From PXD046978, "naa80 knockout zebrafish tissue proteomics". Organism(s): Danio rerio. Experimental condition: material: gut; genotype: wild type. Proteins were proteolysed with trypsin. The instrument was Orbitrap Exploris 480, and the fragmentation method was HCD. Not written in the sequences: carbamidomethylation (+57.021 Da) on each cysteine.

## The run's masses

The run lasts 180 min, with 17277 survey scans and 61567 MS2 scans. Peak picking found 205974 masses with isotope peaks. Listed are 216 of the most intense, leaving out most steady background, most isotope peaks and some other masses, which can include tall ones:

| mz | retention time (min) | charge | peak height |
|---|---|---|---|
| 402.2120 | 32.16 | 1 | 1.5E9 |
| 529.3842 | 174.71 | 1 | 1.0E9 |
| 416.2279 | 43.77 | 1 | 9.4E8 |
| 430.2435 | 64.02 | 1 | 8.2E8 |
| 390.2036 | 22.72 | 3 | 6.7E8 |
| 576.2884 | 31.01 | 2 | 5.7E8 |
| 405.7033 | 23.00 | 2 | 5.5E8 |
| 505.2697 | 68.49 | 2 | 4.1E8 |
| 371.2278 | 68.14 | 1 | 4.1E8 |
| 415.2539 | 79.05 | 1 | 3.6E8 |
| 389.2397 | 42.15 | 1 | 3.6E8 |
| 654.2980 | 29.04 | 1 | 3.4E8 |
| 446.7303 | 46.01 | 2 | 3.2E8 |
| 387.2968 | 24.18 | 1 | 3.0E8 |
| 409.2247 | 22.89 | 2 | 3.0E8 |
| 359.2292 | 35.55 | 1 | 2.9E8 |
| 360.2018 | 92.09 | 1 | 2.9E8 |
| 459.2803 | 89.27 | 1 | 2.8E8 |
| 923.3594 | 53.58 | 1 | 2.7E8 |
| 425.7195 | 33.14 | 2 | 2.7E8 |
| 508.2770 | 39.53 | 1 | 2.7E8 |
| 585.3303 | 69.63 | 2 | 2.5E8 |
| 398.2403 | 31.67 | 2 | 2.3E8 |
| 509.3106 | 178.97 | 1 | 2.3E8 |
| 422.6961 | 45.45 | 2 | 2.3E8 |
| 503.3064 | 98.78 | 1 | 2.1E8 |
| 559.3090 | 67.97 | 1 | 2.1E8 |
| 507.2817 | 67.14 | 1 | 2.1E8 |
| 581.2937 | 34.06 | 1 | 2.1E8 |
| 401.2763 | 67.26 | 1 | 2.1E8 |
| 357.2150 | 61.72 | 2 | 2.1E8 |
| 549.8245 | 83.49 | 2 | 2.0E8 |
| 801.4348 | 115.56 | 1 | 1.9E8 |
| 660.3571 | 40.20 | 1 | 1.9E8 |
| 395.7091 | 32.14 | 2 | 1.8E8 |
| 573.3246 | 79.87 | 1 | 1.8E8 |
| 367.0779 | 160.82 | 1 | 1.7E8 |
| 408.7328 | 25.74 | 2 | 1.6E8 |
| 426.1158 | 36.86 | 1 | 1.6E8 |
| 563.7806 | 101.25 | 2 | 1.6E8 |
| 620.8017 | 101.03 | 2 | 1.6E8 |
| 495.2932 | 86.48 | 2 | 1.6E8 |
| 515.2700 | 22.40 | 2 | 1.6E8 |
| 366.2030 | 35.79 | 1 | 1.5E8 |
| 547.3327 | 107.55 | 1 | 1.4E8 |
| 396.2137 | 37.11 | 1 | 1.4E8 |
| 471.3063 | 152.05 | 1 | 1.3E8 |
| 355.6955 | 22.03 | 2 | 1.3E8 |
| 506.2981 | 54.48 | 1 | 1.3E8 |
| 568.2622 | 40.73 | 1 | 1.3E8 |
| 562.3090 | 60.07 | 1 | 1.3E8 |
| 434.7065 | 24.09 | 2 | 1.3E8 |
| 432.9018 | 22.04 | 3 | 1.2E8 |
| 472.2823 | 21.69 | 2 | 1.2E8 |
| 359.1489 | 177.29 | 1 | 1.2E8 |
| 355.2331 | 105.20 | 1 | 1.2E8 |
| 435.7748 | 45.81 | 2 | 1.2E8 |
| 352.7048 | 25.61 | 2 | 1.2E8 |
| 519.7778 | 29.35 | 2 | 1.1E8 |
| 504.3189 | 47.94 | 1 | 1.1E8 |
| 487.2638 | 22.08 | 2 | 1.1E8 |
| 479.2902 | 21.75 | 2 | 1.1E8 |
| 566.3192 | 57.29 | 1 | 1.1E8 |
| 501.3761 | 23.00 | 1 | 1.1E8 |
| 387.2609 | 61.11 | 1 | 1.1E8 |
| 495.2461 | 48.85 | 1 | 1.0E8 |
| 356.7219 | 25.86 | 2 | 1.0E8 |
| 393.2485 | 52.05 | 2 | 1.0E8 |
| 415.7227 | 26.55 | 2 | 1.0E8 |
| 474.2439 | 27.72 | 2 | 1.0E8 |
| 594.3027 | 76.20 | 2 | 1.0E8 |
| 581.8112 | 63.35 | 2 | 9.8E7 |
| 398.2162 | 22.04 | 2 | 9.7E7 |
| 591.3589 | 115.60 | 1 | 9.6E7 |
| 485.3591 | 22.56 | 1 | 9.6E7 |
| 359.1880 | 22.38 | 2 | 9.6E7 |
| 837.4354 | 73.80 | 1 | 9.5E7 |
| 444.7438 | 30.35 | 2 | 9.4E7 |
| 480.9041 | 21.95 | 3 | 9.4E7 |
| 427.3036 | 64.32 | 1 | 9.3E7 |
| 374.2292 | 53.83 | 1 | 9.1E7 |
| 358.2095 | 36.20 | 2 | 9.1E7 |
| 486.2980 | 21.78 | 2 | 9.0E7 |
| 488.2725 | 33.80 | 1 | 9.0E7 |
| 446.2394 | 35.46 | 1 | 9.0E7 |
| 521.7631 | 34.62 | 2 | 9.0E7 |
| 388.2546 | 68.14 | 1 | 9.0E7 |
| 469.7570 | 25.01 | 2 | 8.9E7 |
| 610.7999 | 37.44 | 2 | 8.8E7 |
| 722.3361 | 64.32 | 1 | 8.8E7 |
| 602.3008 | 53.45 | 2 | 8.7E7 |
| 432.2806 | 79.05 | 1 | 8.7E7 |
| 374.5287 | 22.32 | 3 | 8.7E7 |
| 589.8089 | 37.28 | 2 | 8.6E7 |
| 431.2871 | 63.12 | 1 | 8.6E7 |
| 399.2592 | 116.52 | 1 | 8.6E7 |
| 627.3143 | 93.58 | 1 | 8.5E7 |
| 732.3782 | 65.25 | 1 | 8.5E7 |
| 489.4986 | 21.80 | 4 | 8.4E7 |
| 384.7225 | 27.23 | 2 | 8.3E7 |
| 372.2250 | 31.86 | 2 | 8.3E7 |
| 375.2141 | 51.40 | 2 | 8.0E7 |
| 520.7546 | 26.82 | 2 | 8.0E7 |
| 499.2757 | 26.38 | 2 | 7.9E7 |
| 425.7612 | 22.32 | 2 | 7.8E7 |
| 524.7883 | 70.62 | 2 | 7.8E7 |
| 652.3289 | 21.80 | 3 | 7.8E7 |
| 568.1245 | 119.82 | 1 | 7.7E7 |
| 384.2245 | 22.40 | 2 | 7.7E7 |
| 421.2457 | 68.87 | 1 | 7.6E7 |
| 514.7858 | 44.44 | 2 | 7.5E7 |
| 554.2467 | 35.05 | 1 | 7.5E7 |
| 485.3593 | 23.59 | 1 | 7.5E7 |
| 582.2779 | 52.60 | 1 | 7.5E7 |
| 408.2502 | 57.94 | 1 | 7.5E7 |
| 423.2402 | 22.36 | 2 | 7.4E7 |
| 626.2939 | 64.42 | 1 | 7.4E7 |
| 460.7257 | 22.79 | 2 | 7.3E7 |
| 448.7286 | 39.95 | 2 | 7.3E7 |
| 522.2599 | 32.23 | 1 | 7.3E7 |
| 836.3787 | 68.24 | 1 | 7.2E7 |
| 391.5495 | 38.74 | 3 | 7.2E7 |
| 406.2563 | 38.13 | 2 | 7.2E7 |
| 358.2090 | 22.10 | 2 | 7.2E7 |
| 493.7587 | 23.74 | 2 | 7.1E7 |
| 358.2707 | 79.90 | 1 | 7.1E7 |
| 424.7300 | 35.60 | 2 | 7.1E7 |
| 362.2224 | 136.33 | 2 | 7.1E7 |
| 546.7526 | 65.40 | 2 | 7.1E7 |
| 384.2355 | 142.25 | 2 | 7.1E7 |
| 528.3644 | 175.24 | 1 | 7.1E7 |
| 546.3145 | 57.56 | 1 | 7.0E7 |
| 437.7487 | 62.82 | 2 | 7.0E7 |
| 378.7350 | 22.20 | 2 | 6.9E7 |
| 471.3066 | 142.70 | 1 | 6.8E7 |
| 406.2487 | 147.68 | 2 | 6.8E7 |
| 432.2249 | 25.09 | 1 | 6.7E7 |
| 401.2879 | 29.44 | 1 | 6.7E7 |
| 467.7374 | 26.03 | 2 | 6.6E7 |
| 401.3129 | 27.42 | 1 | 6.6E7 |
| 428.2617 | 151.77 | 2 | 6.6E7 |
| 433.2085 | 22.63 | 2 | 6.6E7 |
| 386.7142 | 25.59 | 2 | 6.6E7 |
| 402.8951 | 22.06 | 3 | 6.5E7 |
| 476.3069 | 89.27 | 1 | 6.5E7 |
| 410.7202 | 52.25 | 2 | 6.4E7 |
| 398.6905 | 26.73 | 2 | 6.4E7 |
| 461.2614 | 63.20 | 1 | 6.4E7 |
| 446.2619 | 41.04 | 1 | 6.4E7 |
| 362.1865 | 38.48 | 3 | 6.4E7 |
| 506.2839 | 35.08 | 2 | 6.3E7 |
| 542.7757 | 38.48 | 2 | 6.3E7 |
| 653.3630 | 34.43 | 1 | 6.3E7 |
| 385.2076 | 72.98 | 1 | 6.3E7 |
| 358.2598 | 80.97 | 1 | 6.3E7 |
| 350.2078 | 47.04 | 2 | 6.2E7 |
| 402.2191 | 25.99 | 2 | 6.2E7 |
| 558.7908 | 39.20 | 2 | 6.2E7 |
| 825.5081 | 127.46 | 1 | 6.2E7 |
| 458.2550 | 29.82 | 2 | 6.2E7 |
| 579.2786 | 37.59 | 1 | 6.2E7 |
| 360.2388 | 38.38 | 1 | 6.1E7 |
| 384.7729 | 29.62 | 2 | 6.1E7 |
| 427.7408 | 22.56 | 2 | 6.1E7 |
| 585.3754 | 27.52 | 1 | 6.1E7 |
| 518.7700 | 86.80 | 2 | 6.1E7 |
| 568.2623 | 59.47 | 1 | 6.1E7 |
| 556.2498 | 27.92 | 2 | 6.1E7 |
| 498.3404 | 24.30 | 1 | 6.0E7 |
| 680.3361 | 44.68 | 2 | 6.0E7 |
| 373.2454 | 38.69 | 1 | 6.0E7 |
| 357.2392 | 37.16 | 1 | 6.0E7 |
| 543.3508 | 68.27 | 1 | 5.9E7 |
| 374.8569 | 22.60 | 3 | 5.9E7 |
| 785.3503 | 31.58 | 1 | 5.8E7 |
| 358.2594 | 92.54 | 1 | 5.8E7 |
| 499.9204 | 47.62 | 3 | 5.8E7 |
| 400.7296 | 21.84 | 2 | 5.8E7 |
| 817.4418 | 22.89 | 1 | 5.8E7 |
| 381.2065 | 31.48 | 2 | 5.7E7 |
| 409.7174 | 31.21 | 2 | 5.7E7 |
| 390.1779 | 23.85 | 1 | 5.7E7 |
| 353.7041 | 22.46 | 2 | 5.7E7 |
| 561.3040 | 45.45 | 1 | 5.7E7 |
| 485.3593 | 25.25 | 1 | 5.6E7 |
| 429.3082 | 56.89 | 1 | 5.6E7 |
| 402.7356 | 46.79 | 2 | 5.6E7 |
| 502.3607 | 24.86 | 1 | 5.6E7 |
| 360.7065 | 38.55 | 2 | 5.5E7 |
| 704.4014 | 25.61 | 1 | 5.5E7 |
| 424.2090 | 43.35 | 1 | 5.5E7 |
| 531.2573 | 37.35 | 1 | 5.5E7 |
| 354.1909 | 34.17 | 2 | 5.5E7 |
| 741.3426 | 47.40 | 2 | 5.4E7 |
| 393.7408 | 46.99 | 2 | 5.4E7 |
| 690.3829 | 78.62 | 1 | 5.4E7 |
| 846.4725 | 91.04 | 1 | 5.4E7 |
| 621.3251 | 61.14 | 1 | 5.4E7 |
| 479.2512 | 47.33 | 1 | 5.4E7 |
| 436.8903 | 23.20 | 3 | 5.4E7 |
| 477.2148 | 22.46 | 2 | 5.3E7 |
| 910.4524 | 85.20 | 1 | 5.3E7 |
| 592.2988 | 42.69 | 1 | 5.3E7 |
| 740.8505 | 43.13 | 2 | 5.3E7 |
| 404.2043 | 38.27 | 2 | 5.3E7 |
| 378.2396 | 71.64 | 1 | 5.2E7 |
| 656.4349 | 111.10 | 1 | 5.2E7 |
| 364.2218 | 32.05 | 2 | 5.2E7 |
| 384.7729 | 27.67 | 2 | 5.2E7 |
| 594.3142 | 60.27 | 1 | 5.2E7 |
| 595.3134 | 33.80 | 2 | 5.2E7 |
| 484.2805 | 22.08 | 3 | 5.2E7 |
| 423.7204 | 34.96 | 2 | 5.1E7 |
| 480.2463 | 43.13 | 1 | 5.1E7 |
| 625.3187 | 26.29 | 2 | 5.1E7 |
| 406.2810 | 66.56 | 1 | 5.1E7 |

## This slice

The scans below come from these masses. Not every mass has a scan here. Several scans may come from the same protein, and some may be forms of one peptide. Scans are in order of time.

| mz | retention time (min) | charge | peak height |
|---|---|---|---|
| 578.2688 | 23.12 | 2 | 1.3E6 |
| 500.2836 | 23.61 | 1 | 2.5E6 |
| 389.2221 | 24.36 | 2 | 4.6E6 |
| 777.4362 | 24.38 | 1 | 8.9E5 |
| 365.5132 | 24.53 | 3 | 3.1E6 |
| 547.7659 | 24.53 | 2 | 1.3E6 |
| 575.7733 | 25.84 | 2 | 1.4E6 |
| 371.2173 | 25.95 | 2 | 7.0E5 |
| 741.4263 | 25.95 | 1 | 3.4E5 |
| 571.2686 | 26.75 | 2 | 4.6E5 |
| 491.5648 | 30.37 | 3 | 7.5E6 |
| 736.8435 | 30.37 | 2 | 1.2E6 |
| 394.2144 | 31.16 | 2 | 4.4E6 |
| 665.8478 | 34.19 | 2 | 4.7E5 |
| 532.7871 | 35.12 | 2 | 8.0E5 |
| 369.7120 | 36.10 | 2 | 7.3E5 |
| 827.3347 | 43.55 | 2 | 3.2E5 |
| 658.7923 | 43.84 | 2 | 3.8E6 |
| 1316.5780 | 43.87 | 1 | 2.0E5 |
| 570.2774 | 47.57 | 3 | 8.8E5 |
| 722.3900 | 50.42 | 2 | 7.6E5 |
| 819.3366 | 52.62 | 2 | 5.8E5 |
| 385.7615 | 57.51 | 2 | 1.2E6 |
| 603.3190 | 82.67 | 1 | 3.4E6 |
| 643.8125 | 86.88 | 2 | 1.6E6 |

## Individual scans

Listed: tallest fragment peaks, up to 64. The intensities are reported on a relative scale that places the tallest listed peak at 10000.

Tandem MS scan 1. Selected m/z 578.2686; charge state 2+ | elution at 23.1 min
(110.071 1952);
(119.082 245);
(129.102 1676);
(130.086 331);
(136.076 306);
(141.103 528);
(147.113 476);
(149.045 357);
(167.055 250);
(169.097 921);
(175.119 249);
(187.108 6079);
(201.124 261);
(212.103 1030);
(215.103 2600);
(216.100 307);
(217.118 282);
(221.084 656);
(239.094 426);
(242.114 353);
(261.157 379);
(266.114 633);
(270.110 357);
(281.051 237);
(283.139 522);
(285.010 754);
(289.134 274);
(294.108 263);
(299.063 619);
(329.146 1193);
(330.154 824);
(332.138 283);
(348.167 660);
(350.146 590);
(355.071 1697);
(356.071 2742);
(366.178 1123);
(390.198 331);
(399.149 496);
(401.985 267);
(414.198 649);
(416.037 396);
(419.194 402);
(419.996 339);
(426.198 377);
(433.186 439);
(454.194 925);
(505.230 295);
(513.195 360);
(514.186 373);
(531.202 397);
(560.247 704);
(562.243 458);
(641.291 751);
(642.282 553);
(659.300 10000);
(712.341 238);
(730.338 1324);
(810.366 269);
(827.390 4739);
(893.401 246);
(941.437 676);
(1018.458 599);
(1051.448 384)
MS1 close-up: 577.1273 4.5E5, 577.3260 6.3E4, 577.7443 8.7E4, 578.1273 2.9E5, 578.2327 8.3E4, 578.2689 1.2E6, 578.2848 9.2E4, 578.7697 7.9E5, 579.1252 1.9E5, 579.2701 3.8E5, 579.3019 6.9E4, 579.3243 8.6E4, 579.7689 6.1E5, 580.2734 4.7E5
Fragment matches: y1 +K at 147.113, y2 +N at 261.157, y3 +E at 390.198, y4 +D at 505.230, y5 +G at 562.243, y6 +P at 659.300, y6^2 at 330.154, y7 +A at 730.338, y8 +P at 827.390, y8^2 at 414.198, y9 +N at 941.437, b2 +DV at 215.103, b3 +N at 329.146, b4 +P at 426.198, y1-18 at 129.102, y1-17 at 130.086, y6-18 at 641.291, y8-17 at 810.366, a2 at 187.108, internal-PA-28 at 141.103, internal-PA at 169.097, internal-NP at 212.103, internal-PGD at 270.110, internal-NPA at 283.139, internal-PGDE at 399.149, internal-PGDEN at 513.195
Peptide: DVNPAPGDENK
Confidence in the match: 0.99

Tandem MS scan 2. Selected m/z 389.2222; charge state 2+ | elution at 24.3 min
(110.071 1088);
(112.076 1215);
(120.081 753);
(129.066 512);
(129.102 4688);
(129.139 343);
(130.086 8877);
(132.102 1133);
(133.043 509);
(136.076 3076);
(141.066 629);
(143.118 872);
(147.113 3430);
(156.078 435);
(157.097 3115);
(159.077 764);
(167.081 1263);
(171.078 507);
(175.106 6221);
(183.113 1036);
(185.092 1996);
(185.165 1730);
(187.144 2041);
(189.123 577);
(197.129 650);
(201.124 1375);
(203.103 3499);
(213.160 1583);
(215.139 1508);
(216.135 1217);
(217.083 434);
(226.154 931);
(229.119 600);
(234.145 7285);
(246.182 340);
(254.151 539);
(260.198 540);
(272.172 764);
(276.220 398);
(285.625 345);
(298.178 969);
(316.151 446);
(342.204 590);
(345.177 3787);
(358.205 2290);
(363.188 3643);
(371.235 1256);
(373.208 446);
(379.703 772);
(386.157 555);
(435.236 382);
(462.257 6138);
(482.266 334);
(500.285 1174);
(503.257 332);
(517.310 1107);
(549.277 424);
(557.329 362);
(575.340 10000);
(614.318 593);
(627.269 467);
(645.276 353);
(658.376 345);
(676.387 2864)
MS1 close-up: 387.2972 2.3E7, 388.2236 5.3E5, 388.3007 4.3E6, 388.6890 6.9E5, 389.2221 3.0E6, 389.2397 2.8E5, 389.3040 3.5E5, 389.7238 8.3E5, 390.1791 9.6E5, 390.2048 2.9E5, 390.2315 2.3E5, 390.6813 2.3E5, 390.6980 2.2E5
Fragment matches: y1 +K at 147.113, y2 +S at 234.145, y3 +E at 363.188, y4 +V at 462.257, y5 +L at 575.340, y6 +T at 676.387, b2 +TT at 203.103, y1-18 at 129.102, y1-17 at 130.086, y2-18 at 216.135, y3-18 at 345.177, y5-18 at 557.329, y6-18 at 658.376, b2-18 at 185.092, b3-18 at 298.178, a2 at 175.106, internal-LV-28 at 185.165, internal-TL-28 at 187.144, internal-TL-18 at 197.129, internal-VE-28 at 201.124, internal-LV at 213.160, internal-TL at 215.139, internal-ES at 217.083, internal-VE at 229.119, internal-VES at 316.151, internal-LVE at 342.204
Peptide: TTLVESK
Confidence in the match: 0.99

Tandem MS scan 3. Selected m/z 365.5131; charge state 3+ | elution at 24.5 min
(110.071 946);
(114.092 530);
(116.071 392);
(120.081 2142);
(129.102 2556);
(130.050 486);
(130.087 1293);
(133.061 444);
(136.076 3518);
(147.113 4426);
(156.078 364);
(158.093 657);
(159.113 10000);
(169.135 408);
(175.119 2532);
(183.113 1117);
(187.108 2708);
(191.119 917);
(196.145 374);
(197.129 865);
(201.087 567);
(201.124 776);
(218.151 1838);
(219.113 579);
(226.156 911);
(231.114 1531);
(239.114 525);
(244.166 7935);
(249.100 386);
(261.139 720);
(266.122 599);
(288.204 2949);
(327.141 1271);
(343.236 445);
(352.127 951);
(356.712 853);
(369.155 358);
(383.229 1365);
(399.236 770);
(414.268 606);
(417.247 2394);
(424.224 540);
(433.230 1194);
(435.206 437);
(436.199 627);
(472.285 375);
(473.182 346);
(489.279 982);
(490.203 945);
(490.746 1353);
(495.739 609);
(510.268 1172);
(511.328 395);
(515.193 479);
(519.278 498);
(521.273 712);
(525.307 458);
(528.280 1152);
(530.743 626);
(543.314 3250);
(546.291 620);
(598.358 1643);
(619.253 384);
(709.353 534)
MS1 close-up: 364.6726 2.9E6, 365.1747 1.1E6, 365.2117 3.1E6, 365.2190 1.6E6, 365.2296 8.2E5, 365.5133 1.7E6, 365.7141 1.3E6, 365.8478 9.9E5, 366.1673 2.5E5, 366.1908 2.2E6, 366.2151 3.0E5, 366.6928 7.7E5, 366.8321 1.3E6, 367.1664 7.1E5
Fragment matches: y1 +R at 175.119, y2 +I at 288.204, y3 +E at 417.247, y4 +E at 546.291, y5 +Y at 709.353, y6^2 +R at 433.230, y7^2 +D at 490.746, y1-17 at 158.093, y3-18 at 399.236, y4-18 at 528.280, y6-18^2 at 424.224, b3-17 at 369.155, b4-18^2 at 266.122, Imm-Y at 136.076
Peptide: NDRYEEIR
Confidence in the match: 0.99

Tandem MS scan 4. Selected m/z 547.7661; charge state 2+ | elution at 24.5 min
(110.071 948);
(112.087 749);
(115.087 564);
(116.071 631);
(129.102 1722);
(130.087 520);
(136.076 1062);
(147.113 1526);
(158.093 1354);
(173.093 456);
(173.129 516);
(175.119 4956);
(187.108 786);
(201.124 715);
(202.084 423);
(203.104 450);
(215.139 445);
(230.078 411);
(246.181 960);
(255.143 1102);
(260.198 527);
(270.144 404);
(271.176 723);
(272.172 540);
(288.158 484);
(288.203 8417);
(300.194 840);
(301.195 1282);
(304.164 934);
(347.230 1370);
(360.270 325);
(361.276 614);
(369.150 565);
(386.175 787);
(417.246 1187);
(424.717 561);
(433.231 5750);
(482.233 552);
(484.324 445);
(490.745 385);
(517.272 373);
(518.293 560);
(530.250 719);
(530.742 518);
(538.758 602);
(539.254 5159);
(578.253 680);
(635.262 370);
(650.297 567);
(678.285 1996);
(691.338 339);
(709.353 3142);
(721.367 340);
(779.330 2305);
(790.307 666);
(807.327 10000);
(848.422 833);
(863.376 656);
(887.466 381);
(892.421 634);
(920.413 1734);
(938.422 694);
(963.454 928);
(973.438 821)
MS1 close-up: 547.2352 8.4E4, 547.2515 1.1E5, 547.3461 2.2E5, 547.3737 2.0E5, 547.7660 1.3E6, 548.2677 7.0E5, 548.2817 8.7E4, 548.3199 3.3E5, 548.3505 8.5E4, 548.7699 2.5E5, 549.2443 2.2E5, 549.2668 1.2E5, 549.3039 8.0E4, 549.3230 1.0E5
The same neutral mass as scan 3, at another charge and at about the same time. Shared peaks include that scan's y1, y2, y3, y5, y6^2 and y7^2.
Fragment matches: y1 +R at 175.119, y2 +I at 288.203, y3 +E at 417.246, y5 +YE at 709.353, y6^2 +R at 433.231, y7^2 +D at 490.745, b2 +ND at 230.078, b3 +R at 386.175, b5 +YE at 678.285, b6 +E at 807.327, b7 +I at 920.413, y1-17 at 158.093, y2-17 at 271.176, y5-18 at 691.338, y6-17 at 848.422, y6-17^2 at 424.717, y7-17 at 963.454, y7-17^2 at 482.233, b3-17 at 369.150, b6-17 at 790.307, a2 at 202.084, a6 at 779.330, a7 at 892.421, parent-18^2 at 538.758, parent-17^2 at 539.254, Imm-R-17 at 112.087, Imm-Y at 136.076
Peptide: NDRYEEIR
Confidence in the match: 0.99

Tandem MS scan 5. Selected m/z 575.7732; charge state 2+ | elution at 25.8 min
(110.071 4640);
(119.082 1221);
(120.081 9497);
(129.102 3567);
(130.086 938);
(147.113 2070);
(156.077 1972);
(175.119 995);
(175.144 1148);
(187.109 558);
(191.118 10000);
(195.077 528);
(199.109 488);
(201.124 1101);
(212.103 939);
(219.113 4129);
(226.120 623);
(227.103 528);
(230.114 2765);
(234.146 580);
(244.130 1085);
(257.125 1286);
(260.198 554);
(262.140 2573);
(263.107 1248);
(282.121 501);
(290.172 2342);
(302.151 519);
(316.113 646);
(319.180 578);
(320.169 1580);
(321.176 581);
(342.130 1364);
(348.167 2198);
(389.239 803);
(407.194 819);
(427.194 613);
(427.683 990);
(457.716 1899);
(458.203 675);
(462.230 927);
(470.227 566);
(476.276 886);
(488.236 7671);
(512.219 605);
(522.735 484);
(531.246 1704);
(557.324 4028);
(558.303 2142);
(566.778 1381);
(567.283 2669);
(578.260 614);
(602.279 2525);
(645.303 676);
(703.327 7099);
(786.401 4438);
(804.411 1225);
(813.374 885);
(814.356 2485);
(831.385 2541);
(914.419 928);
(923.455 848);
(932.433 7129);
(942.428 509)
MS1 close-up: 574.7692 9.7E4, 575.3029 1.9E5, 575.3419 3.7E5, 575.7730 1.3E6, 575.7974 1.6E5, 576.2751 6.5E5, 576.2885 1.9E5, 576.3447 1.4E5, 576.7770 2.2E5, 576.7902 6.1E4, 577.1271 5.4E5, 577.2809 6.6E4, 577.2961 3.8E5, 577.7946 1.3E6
Fragment matches: y1 +K at 147.113, y2 +D at 262.140, y4 +PE at 488.236, y5 +N at 602.279, y6 +T at 703.327, y7 +Q at 831.385, y8 +T at 932.433, b2 +AF at 219.113, y1-18 at 129.102, y1-17 at 130.086, y2-18 at 244.130, y4-18 at 470.227, y7-18 at 813.374, y7-17 at 814.356, y7-18^2 at 407.194, y8-18 at 914.419, y8-18^2 at 457.716, y8-17^2 at 458.203, b3-18 at 302.151, b6-18 at 645.303, a2 at 191.118, internal-PE-28 at 199.109, internal-NP at 212.103, internal-PE at 227.103, internal-TQ at 230.114, internal-PED at 342.130, Imm-F at 120.081
Peptide: AFTQTNPEDK
Confidence in the match: 0.99

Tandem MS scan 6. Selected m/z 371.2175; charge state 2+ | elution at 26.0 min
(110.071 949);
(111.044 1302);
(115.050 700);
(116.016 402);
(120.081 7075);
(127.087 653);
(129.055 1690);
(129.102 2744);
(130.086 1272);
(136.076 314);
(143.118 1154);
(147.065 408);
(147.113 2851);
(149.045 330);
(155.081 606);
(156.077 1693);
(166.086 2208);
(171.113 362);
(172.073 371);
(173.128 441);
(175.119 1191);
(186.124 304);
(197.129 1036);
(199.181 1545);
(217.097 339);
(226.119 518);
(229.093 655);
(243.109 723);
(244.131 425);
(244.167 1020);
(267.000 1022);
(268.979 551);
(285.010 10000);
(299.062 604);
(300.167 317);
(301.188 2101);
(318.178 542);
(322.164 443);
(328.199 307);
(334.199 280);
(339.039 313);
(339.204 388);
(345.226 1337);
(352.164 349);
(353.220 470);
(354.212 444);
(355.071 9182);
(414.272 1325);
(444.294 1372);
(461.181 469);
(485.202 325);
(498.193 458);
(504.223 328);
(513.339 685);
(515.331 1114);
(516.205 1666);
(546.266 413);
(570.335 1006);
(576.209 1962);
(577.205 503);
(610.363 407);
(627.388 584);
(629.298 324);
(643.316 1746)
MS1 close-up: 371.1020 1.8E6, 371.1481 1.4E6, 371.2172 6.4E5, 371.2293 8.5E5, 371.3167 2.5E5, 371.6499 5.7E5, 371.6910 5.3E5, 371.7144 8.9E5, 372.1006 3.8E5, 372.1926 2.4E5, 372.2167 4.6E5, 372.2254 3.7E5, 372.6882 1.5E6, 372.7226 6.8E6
Fragment matches: y1 +K at 147.113, y2 +P at 244.167, y3 +G at 301.188, y4 +L at 414.272, y5 +V at 513.339, y6 +N at 627.388, b2 +GG at 115.050, b3 +N at 229.093, y1-18 at 129.102, y1-17 at 130.086, y6-17 at 610.363
Peptide: GGNVLGPK
Confidence in the match: 0.99

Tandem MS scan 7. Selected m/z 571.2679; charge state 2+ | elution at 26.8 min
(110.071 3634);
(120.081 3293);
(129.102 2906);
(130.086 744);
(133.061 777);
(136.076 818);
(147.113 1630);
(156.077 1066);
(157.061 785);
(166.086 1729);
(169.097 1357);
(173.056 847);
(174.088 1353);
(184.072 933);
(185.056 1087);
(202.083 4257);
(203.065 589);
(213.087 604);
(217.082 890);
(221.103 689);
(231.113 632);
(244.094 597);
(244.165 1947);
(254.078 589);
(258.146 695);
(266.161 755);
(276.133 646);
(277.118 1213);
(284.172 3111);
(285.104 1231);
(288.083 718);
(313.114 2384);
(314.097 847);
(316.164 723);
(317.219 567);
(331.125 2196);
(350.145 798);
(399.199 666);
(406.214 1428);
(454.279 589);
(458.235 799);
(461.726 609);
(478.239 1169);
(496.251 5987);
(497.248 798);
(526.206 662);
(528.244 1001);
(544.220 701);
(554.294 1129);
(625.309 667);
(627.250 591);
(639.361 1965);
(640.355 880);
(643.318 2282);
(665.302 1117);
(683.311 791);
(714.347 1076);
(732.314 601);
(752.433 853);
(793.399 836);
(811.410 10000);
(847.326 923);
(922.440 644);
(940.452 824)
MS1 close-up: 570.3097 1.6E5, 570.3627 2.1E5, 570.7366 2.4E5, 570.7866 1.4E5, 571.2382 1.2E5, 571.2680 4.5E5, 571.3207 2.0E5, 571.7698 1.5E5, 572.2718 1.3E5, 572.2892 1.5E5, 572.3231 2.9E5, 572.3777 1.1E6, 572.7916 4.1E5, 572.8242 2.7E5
Fragment matches: y1 +K at 147.113, y2 +H at 284.172, y3 +D at 399.199, y4 +P at 496.251, y5 +F at 643.318, y7 +PA at 811.410, y7^2 at 406.214, y8 +E at 940.452, b2 +NS at 202.083, b3 +E at 331.125, y1-18 at 129.102, y1-17 at 130.086, y2-18 at 266.161, y4-18 at 478.239, y5-18 at 625.309, y7-18 at 793.399, y8-18 at 922.440, y8-18^2 at 461.726, b2-18 at 184.072, b2-17 at 185.056, b3-18 at 313.114, b3-17 at 314.097, a2 at 174.088, internal-PA at 169.097, internal-PD at 213.087, internal-SE at 217.082, internal-PAF at 316.164, internal-PDH at 350.145, internal-PAFPD at 528.244, internal-PAFPDH at 665.302, Imm-H at 110.071, Imm-F at 120.081
Peptide: NSEPAFPDHK
Confidence in the match: 0.99
Probable co-eluting peptide: DGDTLGQHGIK [z=2] - b2 at 173.056, b3 at 288.083, y3 at 317.219, y4 at 454.279, y6 at 639.361

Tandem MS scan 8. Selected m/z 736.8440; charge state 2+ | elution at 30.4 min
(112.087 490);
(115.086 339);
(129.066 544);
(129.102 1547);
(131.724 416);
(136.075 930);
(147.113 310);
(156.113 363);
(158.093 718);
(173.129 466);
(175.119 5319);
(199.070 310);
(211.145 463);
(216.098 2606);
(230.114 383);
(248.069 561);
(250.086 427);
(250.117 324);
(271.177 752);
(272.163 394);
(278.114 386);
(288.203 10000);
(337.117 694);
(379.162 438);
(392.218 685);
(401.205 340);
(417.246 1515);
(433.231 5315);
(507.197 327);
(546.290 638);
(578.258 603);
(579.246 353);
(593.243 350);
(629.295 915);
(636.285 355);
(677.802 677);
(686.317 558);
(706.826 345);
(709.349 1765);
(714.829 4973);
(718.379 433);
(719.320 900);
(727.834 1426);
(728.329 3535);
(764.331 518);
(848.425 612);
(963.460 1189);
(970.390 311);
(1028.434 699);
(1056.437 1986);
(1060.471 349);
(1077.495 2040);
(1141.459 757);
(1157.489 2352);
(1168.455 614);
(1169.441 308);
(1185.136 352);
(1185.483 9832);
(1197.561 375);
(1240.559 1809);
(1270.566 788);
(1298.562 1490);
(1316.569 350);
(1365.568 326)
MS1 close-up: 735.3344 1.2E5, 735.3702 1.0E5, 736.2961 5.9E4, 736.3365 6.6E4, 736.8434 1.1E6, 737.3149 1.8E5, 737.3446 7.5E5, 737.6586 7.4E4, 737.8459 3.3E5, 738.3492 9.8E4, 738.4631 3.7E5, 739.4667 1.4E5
Compared with scan 4, the neutral mass is about 378.16 Da heavier. The peaks in common include that scan's y1, y2, y3, y5 and y6^2. Shifted by that mass: that scan's b3 to 764.331 (b6 here), b5 to 1056.437 (b8 here), b6 to 1185.483 (b9 here), b7 to 1298.562 (b10 here).
Fragment matches: y1 +R at 175.119, y2 +I at 288.203, y3 +E at 417.246, y4 +E at 546.290, y5 +Y at 709.349, y6^2 +R at 433.231, y9^2 +YND at 629.295, y10^2 +N at 686.317, b2 +TN at 216.098, b3 +Y at 379.162, b6 +NDR at 764.331, b8 +YE at 1056.437, b9 +E at 1185.483, b9^2 at 593.243, b10 +I at 1298.562, y1-17 at 158.093, y2-17 at 271.177, y6-17 at 848.425, y7-17 at 963.460, y8-17 at 1077.495, y9-17 at 1240.559, y10-17^2 at 677.802, b2-17 at 199.070, b9-17 at 1168.455, a9 at 1157.489, a10 at 1270.566, parent-18^2 at 727.834, parent-17^2 at 728.329, internal-NY-28 at 250.117, internal-NY at 278.114, internal-RYEE at 578.258, Imm-R-17 at 112.087, Imm-Y at 136.075
Peptide: TNYNDRYEEIR
Confidence in the match: 0.99

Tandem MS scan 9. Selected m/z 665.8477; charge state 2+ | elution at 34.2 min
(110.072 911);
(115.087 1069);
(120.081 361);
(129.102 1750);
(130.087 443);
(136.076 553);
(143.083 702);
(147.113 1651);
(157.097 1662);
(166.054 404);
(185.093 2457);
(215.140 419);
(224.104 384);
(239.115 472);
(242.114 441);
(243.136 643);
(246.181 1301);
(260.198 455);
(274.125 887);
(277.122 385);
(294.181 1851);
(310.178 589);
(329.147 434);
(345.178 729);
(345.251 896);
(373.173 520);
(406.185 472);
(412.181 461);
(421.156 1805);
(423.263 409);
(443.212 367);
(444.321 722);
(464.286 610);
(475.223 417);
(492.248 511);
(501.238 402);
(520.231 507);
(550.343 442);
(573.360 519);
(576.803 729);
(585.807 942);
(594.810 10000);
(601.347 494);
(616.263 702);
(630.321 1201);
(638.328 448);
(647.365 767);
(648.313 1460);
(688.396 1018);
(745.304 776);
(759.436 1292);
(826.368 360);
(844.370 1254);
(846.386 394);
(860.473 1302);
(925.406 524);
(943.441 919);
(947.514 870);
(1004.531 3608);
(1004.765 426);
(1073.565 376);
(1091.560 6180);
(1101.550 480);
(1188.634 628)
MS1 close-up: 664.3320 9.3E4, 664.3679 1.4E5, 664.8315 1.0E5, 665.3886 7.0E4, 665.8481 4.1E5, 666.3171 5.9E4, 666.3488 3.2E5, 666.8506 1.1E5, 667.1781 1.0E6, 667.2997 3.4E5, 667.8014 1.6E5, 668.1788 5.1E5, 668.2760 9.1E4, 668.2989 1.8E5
Fragment matches: y1 +K at 147.113, y2 +V at 246.181, y3 +V at 345.251, y4 +V at 444.321, y5 +E at 573.360, y6 +D at 688.396, y7 +A at 759.436, y8 +T at 860.473, y9 +S at 947.514, y10 +G at 1004.531, y11 +S at 1091.560, y12 +P at 1188.634, y12^2 at 594.810, y13^2 +A at 630.321, b2 +AA at 143.083, y1-18 at 129.102, y1-17 at 130.087, y11-18 at 1073.565, y12-18^2 at 585.807, a2 at 115.087, internal-PS-28 at 157.097, internal-PS at 185.093, internal-PSG-18 at 224.104, internal-PSG at 242.114, internal-PSGS at 329.147
Peptide: AAPSGSTADEVVVK
Confidence in the match: 0.99

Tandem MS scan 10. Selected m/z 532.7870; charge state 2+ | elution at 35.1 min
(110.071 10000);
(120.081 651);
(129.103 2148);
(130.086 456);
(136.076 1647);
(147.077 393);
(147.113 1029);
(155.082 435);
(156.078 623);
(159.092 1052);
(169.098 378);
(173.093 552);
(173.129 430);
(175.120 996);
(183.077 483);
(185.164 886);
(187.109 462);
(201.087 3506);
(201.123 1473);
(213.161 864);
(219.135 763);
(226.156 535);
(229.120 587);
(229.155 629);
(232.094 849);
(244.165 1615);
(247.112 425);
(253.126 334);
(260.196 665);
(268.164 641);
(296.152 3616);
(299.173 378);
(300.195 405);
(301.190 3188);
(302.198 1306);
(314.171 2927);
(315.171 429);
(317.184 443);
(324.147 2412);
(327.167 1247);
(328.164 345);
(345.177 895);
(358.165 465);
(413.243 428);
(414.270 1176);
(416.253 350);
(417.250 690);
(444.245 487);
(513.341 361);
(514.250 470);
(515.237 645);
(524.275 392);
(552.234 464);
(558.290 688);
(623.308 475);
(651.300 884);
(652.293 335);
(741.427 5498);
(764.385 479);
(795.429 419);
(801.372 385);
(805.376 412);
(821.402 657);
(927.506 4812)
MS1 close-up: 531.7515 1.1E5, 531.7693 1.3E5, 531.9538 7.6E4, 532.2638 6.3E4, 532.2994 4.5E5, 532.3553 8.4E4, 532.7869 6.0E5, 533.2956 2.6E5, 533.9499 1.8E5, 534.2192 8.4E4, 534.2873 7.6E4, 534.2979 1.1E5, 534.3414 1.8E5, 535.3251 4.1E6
Compared with scan 6, the neutral mass is about 323.14 Da heavier. Recurring here: that scan's y1, y2, y3, y4 and y5. Shifted by that mass: scan 6's b3 to 552.234 (b5 here).
Fragment matches: y1 +K at 147.113, y2 +P at 244.165, y3 +G at 301.190, y4 +L at 414.270, y5 +V at 513.341, y8 +GGN at 741.427, y9 +W at 927.506, b2 +HW at 324.147, b5 +GGN at 552.234, b6 +V at 651.300, b7 +L at 764.385, b8 +G at 821.402, y1-18 at 129.103, y1-17 at 130.086, y2-18 at 226.156, a2 at 296.152, a6 at 623.308, parent-17^2 at 524.275, internal-GP at 155.082, internal-VL-28 at 185.164, internal-VL at 213.161, internal-LGP at 268.164, internal-GGNV at 328.164, Imm-H at 110.071, Imm-W at 159.092
Peptide: HWGGNVLGPK
Confidence in the match: 0.99

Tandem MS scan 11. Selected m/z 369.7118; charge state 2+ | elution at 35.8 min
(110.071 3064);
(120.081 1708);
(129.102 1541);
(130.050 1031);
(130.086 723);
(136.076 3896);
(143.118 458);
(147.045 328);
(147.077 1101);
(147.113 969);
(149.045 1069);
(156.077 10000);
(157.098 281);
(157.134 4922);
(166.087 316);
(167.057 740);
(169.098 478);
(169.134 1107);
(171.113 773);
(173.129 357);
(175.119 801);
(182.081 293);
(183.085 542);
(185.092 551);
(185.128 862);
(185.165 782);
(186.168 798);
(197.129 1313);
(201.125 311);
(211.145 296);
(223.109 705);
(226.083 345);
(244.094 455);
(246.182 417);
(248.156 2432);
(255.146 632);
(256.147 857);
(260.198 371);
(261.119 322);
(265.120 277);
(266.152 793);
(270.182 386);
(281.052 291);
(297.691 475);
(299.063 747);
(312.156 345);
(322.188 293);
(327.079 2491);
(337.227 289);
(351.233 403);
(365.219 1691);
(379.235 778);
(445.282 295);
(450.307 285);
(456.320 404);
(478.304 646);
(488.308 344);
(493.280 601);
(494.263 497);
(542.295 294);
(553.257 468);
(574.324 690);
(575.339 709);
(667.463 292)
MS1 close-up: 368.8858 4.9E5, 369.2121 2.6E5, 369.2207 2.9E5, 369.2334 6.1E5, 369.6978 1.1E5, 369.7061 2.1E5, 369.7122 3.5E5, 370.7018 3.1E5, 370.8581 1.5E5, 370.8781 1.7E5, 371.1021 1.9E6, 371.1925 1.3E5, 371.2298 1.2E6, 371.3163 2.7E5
Fragment matches: -
Peptide: unknown

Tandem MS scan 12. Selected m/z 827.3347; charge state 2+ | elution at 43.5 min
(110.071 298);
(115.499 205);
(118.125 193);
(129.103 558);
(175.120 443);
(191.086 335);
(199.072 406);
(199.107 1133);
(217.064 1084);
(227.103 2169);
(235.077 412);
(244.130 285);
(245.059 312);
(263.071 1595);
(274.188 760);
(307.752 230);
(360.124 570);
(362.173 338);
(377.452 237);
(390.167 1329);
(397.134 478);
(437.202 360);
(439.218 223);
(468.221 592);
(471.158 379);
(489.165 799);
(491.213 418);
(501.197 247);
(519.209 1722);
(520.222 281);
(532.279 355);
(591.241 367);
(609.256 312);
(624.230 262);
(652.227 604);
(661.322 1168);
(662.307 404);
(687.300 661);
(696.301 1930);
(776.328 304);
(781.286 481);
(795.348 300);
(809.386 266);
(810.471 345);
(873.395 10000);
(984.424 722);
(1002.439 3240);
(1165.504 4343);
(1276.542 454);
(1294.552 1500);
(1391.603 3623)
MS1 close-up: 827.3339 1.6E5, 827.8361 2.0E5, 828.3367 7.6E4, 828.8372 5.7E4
Fragment matches: y1 +R at 175.120, y2 +V at 274.188, y4 +EE at 532.279, y5 +E at 661.322, y7 +PD at 873.395, y7^2 at 437.202, y8 +E at 1002.439, y9 +Y at 1165.504, y10 +E at 1294.552, y11 +P at 1391.603, y11^2 at 696.301, b2 +M(ox)D at 263.071, b3 +P at 360.124, b4 +E at 489.165, b5 +Y at 652.227, b6 +E at 781.286, y8-18 at 984.424, y10-18 at 1276.542, y11-18^2 at 687.300, b2-64 at 199.072, b2-18 at 245.059, b4-18 at 471.158, a2 at 235.077, internal-PE-28 at 199.107, internal-PE at 227.103, internal-PEY at 390.167, internal-PEYE at 519.209
Peptide: M(ox)DPEYEPDEEEVR
Confidence in the match: 0.99

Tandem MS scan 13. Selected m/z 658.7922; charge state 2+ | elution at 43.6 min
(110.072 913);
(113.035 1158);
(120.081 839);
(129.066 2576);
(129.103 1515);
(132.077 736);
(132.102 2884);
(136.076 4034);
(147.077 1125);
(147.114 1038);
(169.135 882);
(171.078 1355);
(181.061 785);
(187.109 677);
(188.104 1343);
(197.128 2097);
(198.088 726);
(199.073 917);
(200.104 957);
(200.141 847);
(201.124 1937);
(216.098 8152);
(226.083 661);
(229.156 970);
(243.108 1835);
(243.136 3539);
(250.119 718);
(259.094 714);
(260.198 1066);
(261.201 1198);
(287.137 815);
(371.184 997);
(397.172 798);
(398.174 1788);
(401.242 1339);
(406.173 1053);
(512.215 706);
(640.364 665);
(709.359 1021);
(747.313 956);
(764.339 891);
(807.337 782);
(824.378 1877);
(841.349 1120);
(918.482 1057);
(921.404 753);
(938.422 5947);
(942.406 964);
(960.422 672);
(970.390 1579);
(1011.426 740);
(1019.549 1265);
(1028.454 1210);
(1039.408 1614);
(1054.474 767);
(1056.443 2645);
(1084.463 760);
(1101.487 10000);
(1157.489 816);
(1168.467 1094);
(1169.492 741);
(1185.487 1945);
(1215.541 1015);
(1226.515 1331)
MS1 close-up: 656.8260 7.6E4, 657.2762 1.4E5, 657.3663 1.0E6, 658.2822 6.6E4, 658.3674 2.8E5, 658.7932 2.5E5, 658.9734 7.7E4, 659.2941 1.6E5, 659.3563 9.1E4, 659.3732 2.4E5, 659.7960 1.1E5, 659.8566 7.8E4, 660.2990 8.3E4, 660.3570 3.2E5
Relative to scan 8, this peptide measures about 156.10 Da lighter. Shared peaks include scan 8's b2, b6, b8 and b9. Moved by the same mass: scan 8's y2 to 132.102 (y1 here).
Fragment matches: y1 +I at 132.102, y5 at 709.359, y6 +D at 824.378, y7 +N at 938.422, y8 +Y at 1101.487, y9 +N at 1215.541, b2 +TN at 216.098, b6 at 764.339, b8 +YE at 1056.443, b9 +E at 1185.487, y2-18 at 243.136, y7-17 at 921.404, y8-17 at 1084.463, b2-18 at 198.088, b2-17 at 199.073, b6-17 at 747.313, b8-17 at 1039.408, b9-17 at 1168.467, a2 at 188.104, a9 at 1157.489, internal-EE at 259.094, Imm-Y at 136.076
Peptide: TNYNDRYEEI
Confidence in the match: 0.99

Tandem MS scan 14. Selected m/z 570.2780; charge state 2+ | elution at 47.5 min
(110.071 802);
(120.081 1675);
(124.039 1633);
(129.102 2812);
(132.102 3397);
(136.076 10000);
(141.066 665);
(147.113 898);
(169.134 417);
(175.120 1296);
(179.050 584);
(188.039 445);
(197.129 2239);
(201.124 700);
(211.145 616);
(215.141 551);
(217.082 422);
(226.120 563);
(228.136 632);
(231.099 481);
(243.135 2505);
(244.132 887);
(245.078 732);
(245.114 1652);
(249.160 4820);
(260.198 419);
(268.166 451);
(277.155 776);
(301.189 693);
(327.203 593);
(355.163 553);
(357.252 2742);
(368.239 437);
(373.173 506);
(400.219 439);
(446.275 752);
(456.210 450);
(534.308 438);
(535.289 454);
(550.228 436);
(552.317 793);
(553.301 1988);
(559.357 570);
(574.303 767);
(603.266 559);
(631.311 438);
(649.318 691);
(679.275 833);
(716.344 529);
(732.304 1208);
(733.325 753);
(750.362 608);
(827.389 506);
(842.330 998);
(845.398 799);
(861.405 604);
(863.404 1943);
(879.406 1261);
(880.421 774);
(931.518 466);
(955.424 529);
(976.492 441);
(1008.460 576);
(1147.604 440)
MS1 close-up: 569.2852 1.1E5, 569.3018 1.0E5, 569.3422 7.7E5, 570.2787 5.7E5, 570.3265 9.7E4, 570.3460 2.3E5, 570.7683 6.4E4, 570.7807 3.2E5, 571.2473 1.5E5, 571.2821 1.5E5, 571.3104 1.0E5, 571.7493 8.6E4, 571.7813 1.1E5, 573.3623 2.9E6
Fragment matches: y1 +I at 132.102, y7 at 863.404, y8 +L at 976.492, b2 +YL at 277.155, b5 +DKE at 649.318, b6 +T at 750.362, b7 +E at 879.406, b8 +E at 1008.460, y2-18 at 243.135, y7-18 at 845.398, b5-18 at 631.311, b7-18 at 861.405, a2 at 249.160, internal-ET at 231.099, internal-DK at 244.132, internal-DKE-18 at 355.163, internal-DKE at 373.173, Imm-Y at 136.076
Peptide: YLDKETEEI
Confidence in the match: 0.99

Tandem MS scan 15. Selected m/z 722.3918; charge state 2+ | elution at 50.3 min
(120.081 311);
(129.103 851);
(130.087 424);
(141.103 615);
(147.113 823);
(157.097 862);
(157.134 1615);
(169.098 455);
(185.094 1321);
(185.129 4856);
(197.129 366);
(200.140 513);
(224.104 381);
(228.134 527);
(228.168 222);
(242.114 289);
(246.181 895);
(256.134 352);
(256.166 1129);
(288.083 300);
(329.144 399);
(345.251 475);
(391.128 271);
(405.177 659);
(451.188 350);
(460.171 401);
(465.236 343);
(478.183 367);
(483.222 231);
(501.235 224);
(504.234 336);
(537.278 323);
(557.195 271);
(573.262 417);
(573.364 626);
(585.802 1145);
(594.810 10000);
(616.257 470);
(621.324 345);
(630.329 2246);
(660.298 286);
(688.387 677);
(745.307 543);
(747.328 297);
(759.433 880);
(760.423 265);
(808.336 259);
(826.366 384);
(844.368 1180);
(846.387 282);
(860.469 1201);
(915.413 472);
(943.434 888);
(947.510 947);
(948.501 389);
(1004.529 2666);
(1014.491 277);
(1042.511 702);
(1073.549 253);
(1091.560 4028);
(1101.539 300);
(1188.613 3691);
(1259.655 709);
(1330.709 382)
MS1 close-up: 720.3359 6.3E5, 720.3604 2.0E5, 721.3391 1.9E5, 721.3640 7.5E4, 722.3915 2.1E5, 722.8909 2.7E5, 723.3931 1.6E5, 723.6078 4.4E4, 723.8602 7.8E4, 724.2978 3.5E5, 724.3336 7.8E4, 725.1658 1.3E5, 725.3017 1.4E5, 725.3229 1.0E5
Relative to scan 9, this peptide measures about 113.09 Da heavier. Recurring here: that scan's y7, y8, y9, y10, y11, y12, y12^2 and y13^2. Shifted by that mass: that scan's b2 to 256.166 (b3 here).
Fragment matches: y1 +K at 147.113, y2 +V at 246.181, y3 +V at 345.251, y5 +EV at 573.364, y6 +D at 688.387, y7 +A at 759.433, y8 +T at 860.469, y9 +S at 947.510, y10 +G at 1004.529, y11 +S at 1091.560, y12 +P at 1188.613, y12^2 at 594.810, y13 +A at 1259.655, y13^2 at 630.329, b2 +IA at 185.129, b3 +A at 256.166, y1-18 at 129.103, y1-17 at 130.087, y11-18 at 1073.549, y11-18^2 at 537.278, y12-18^2 at 585.802, y13-18^2 at 621.324, a2 at 157.134, a3 at 228.168, internal-AP-28 at 141.103, internal-PS-28 at 157.097, internal-AP at 169.098, internal-PS at 185.094, internal-PSG-18 at 224.104, internal-PSG at 242.114, internal-PSGS at 329.144, internal-PSGSTA at 501.235
Peptide: IAAPSGSTADEVVVK
Confidence in the match: 0.99

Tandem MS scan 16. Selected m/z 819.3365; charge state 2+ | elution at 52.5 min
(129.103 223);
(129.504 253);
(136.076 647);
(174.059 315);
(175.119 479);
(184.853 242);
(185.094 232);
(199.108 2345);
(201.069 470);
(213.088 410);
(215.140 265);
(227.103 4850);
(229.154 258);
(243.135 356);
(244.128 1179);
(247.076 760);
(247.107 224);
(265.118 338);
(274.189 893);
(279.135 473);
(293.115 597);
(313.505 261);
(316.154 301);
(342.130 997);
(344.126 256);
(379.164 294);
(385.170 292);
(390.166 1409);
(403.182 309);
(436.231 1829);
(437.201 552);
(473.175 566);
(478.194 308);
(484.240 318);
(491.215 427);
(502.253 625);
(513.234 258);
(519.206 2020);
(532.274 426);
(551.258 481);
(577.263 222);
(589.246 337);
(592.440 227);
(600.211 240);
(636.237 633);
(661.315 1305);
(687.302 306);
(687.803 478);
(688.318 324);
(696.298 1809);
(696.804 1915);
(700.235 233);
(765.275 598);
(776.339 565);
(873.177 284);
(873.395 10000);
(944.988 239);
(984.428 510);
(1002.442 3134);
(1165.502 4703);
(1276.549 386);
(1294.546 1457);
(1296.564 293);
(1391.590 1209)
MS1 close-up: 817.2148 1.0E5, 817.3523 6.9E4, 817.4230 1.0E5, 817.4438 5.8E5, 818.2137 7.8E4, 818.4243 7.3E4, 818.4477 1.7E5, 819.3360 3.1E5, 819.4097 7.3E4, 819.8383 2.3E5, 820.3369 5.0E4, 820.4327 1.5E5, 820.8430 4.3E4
Against scan 12, the neutral mass is about 16.00 Da lighter. Recurring here: that scan's y5, y7, y7^2, y8, y9, y10, y11 and y11^2. Shifted by that mass: that scan's b2 to 247.076, b3 to 344.126, b4 to 473.175, b5 to 636.237, b6 to 765.275.
Fragment matches: y1 +R at 175.119, y2 +V at 274.189, y4 +EE at 532.274, y5 +E at 661.315, y6 +D at 776.339, y7 +P at 873.395, y7^2 at 437.201, y8 +E at 1002.442, y9 +Y at 1165.502, y10 +E at 1294.546, y11 +P at 1391.590, y11^2 at 696.298, b2 +MD at 247.076, b3 +P at 344.126, b4 +E at 473.175, b5 +Y at 636.237, b6 +E at 765.275, y8-18 at 984.428, y10-18 at 1276.549, y11-18^2 at 687.302, internal-DP-28 at 185.094, internal-PE-28 at 199.108, internal-DP at 213.088, internal-PE at 227.103, internal-EY-28 at 265.118, internal-EY at 293.115, internal-DPE at 342.130, internal-PEY at 390.166, internal-PEYE at 519.206, internal-PDEEE at 600.211, Imm-Y at 136.076, y11-18^2 iso1 at 687.803, y11^2 iso1 at 696.804
Peptide: MDPEYEPDEEEVR
Confidence in the match: 0.99

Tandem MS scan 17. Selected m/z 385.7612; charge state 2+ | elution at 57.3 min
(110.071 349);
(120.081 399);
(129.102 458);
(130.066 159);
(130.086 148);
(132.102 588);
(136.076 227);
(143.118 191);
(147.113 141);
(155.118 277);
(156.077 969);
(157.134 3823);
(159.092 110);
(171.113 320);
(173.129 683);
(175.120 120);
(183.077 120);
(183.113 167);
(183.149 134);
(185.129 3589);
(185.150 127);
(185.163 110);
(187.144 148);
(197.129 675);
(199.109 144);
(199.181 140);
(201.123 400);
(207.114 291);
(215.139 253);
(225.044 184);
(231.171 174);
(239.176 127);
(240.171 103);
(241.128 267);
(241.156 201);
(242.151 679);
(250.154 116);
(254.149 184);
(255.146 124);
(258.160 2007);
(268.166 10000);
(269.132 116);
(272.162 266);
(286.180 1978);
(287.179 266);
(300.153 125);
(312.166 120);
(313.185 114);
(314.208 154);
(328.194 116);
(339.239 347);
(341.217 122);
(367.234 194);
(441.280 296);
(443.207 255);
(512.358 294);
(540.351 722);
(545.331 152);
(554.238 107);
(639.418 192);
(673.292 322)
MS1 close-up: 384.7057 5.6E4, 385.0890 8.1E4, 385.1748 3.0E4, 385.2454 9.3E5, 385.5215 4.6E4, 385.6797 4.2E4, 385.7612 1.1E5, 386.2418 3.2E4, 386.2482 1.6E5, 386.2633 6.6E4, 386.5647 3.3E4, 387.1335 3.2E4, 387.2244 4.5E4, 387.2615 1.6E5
Fragment matches: y1 +I at 132.102, y2 +V at 231.171, b3 +KAQ at 328.194, b4 +L at 441.280, b5 +V at 540.351, b6 +V at 639.418, b2-17 at 183.113, a5 at 512.358
Peptide: KAQLVVI
Confidence in the match: 0.30
Other contenders: other (0.70)

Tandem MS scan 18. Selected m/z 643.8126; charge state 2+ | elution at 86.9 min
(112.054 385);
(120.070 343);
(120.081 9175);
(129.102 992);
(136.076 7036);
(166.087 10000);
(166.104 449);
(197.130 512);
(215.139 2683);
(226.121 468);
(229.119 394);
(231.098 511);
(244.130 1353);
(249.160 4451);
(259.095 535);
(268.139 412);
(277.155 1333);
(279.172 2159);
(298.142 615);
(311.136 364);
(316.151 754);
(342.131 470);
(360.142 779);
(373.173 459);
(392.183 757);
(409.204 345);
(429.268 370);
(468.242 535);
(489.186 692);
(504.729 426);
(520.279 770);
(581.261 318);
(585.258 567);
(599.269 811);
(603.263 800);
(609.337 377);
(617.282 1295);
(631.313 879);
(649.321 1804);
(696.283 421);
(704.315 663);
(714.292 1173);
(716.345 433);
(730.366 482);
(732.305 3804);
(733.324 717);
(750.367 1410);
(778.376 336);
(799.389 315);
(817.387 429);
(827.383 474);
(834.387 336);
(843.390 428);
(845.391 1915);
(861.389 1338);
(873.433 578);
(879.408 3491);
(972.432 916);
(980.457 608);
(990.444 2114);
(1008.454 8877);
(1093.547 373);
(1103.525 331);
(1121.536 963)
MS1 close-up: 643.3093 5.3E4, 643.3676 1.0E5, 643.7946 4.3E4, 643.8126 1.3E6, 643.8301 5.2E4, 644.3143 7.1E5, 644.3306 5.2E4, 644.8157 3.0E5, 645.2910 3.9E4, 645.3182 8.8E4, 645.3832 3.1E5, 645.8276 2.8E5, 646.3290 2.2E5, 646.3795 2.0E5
Compared with scan 14, the neutral mass is about 147.07 Da heavier. Recurring here: scan 14's b2, b5, b6, b7 and b8. Shifted by that mass: scan 14's y1 to 279.172 (y2 here).
Fragment matches: y1 +F at 166.087, y2 +I at 279.172, b2 +YL at 277.155, b3 +D at 392.183, b4 +K at 520.279, b5 +E at 649.321, b6 +T at 750.367, b7 +E at 879.408, b8 +E at 1008.454, b8^2 at 504.729, b9 +I at 1121.536, b5-18 at 631.313, b7-18 at 861.389, b8-18 at 990.444, b9-18 at 1103.525, a2 at 249.160, a8 at 980.457, a9 at 1093.547, internal-LD at 229.119, internal-ET at 231.098, internal-DK at 244.130, internal-EE at 259.095, internal-ETE-18 at 342.131, internal-ETE at 360.142, internal-DKE at 373.173, internal-ETEE at 489.186, Imm-F at 120.081, Imm-Y at 136.076
Peptide: YLDKETEEIF
Confidence in the match: 0.99

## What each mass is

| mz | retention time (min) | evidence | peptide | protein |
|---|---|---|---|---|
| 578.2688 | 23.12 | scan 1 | DVNPAPGDENK | si:ch211-194m7.5 |
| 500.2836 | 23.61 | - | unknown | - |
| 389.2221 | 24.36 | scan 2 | TTLVESK | rpl7a |
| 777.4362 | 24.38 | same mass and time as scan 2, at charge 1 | TTLVESK | rpl7a |
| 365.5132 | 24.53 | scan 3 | NDRYEEIR | rpl7a |
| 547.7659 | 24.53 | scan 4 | NDRYEEIR | rpl7a |
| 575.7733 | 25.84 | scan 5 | AFTQTNPEDK | rpl7a |
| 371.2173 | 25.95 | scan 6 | GGNVLGPK | rpl7a |
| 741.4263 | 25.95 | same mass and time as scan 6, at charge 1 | GGNVLGPK | rpl7a |
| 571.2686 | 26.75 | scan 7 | NSEPAFPDHK | si:ch211-194m7.5 |
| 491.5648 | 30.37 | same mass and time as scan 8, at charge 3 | TNYNDRYEEIR | rpl7a |
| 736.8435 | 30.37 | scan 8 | TNYNDRYEEIR | rpl7a |
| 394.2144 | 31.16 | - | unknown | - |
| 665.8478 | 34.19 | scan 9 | AAPSGSTADEVVVK | atic |
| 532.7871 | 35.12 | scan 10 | HWGGNVLGPK | rpl7a |
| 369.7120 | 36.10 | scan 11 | unknown | - |
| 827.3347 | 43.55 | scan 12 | M(ox)DPEYEPDEEEVR | atic |
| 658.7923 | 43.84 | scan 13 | TNYNDRYEEI | rpl7a |
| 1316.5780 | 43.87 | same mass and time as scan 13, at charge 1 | TNYNDRYEEI | rpl7a |
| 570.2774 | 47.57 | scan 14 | YLDKETEEI | si:ch211-194m7.5 |
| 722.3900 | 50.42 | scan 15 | IAAPSGSTADEVVVK | atic |
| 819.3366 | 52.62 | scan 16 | MDPEYEPDEEEVR | atic |
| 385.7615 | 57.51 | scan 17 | KAQLVVI (only a guess) | rpl7a, if the peptide is right |
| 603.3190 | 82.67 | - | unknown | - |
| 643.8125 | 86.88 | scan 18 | YLDKETEEIF | si:ch211-194m7.5 |

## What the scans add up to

- Scans 1, 7, 14 and 18: 4 peptides of Olfactomedin-4 (si:ch211-194m7.5, A0A8M6YVZ3). These scans cover residues 32-41, 218-228 and 398-407 of its 460 residues.
- Scans 2, 3, 4, 5, 6, 8, 10 and 13: 7 peptides of 60S ribosomal protein L7a (rpl7a, Q6PBZ1). These scans cover residues 144-150, 203-212, 224-234 and 236-245 of its 266 residues. Scan 17 may belong here too.
- Scans 9, 12, 15 and 16: 3 peptides of Bifunctional purine biosynthesis protein ATIC (atic, B3DKL0). These scans cover residues 366-378 and 557-571 of its 590 residues.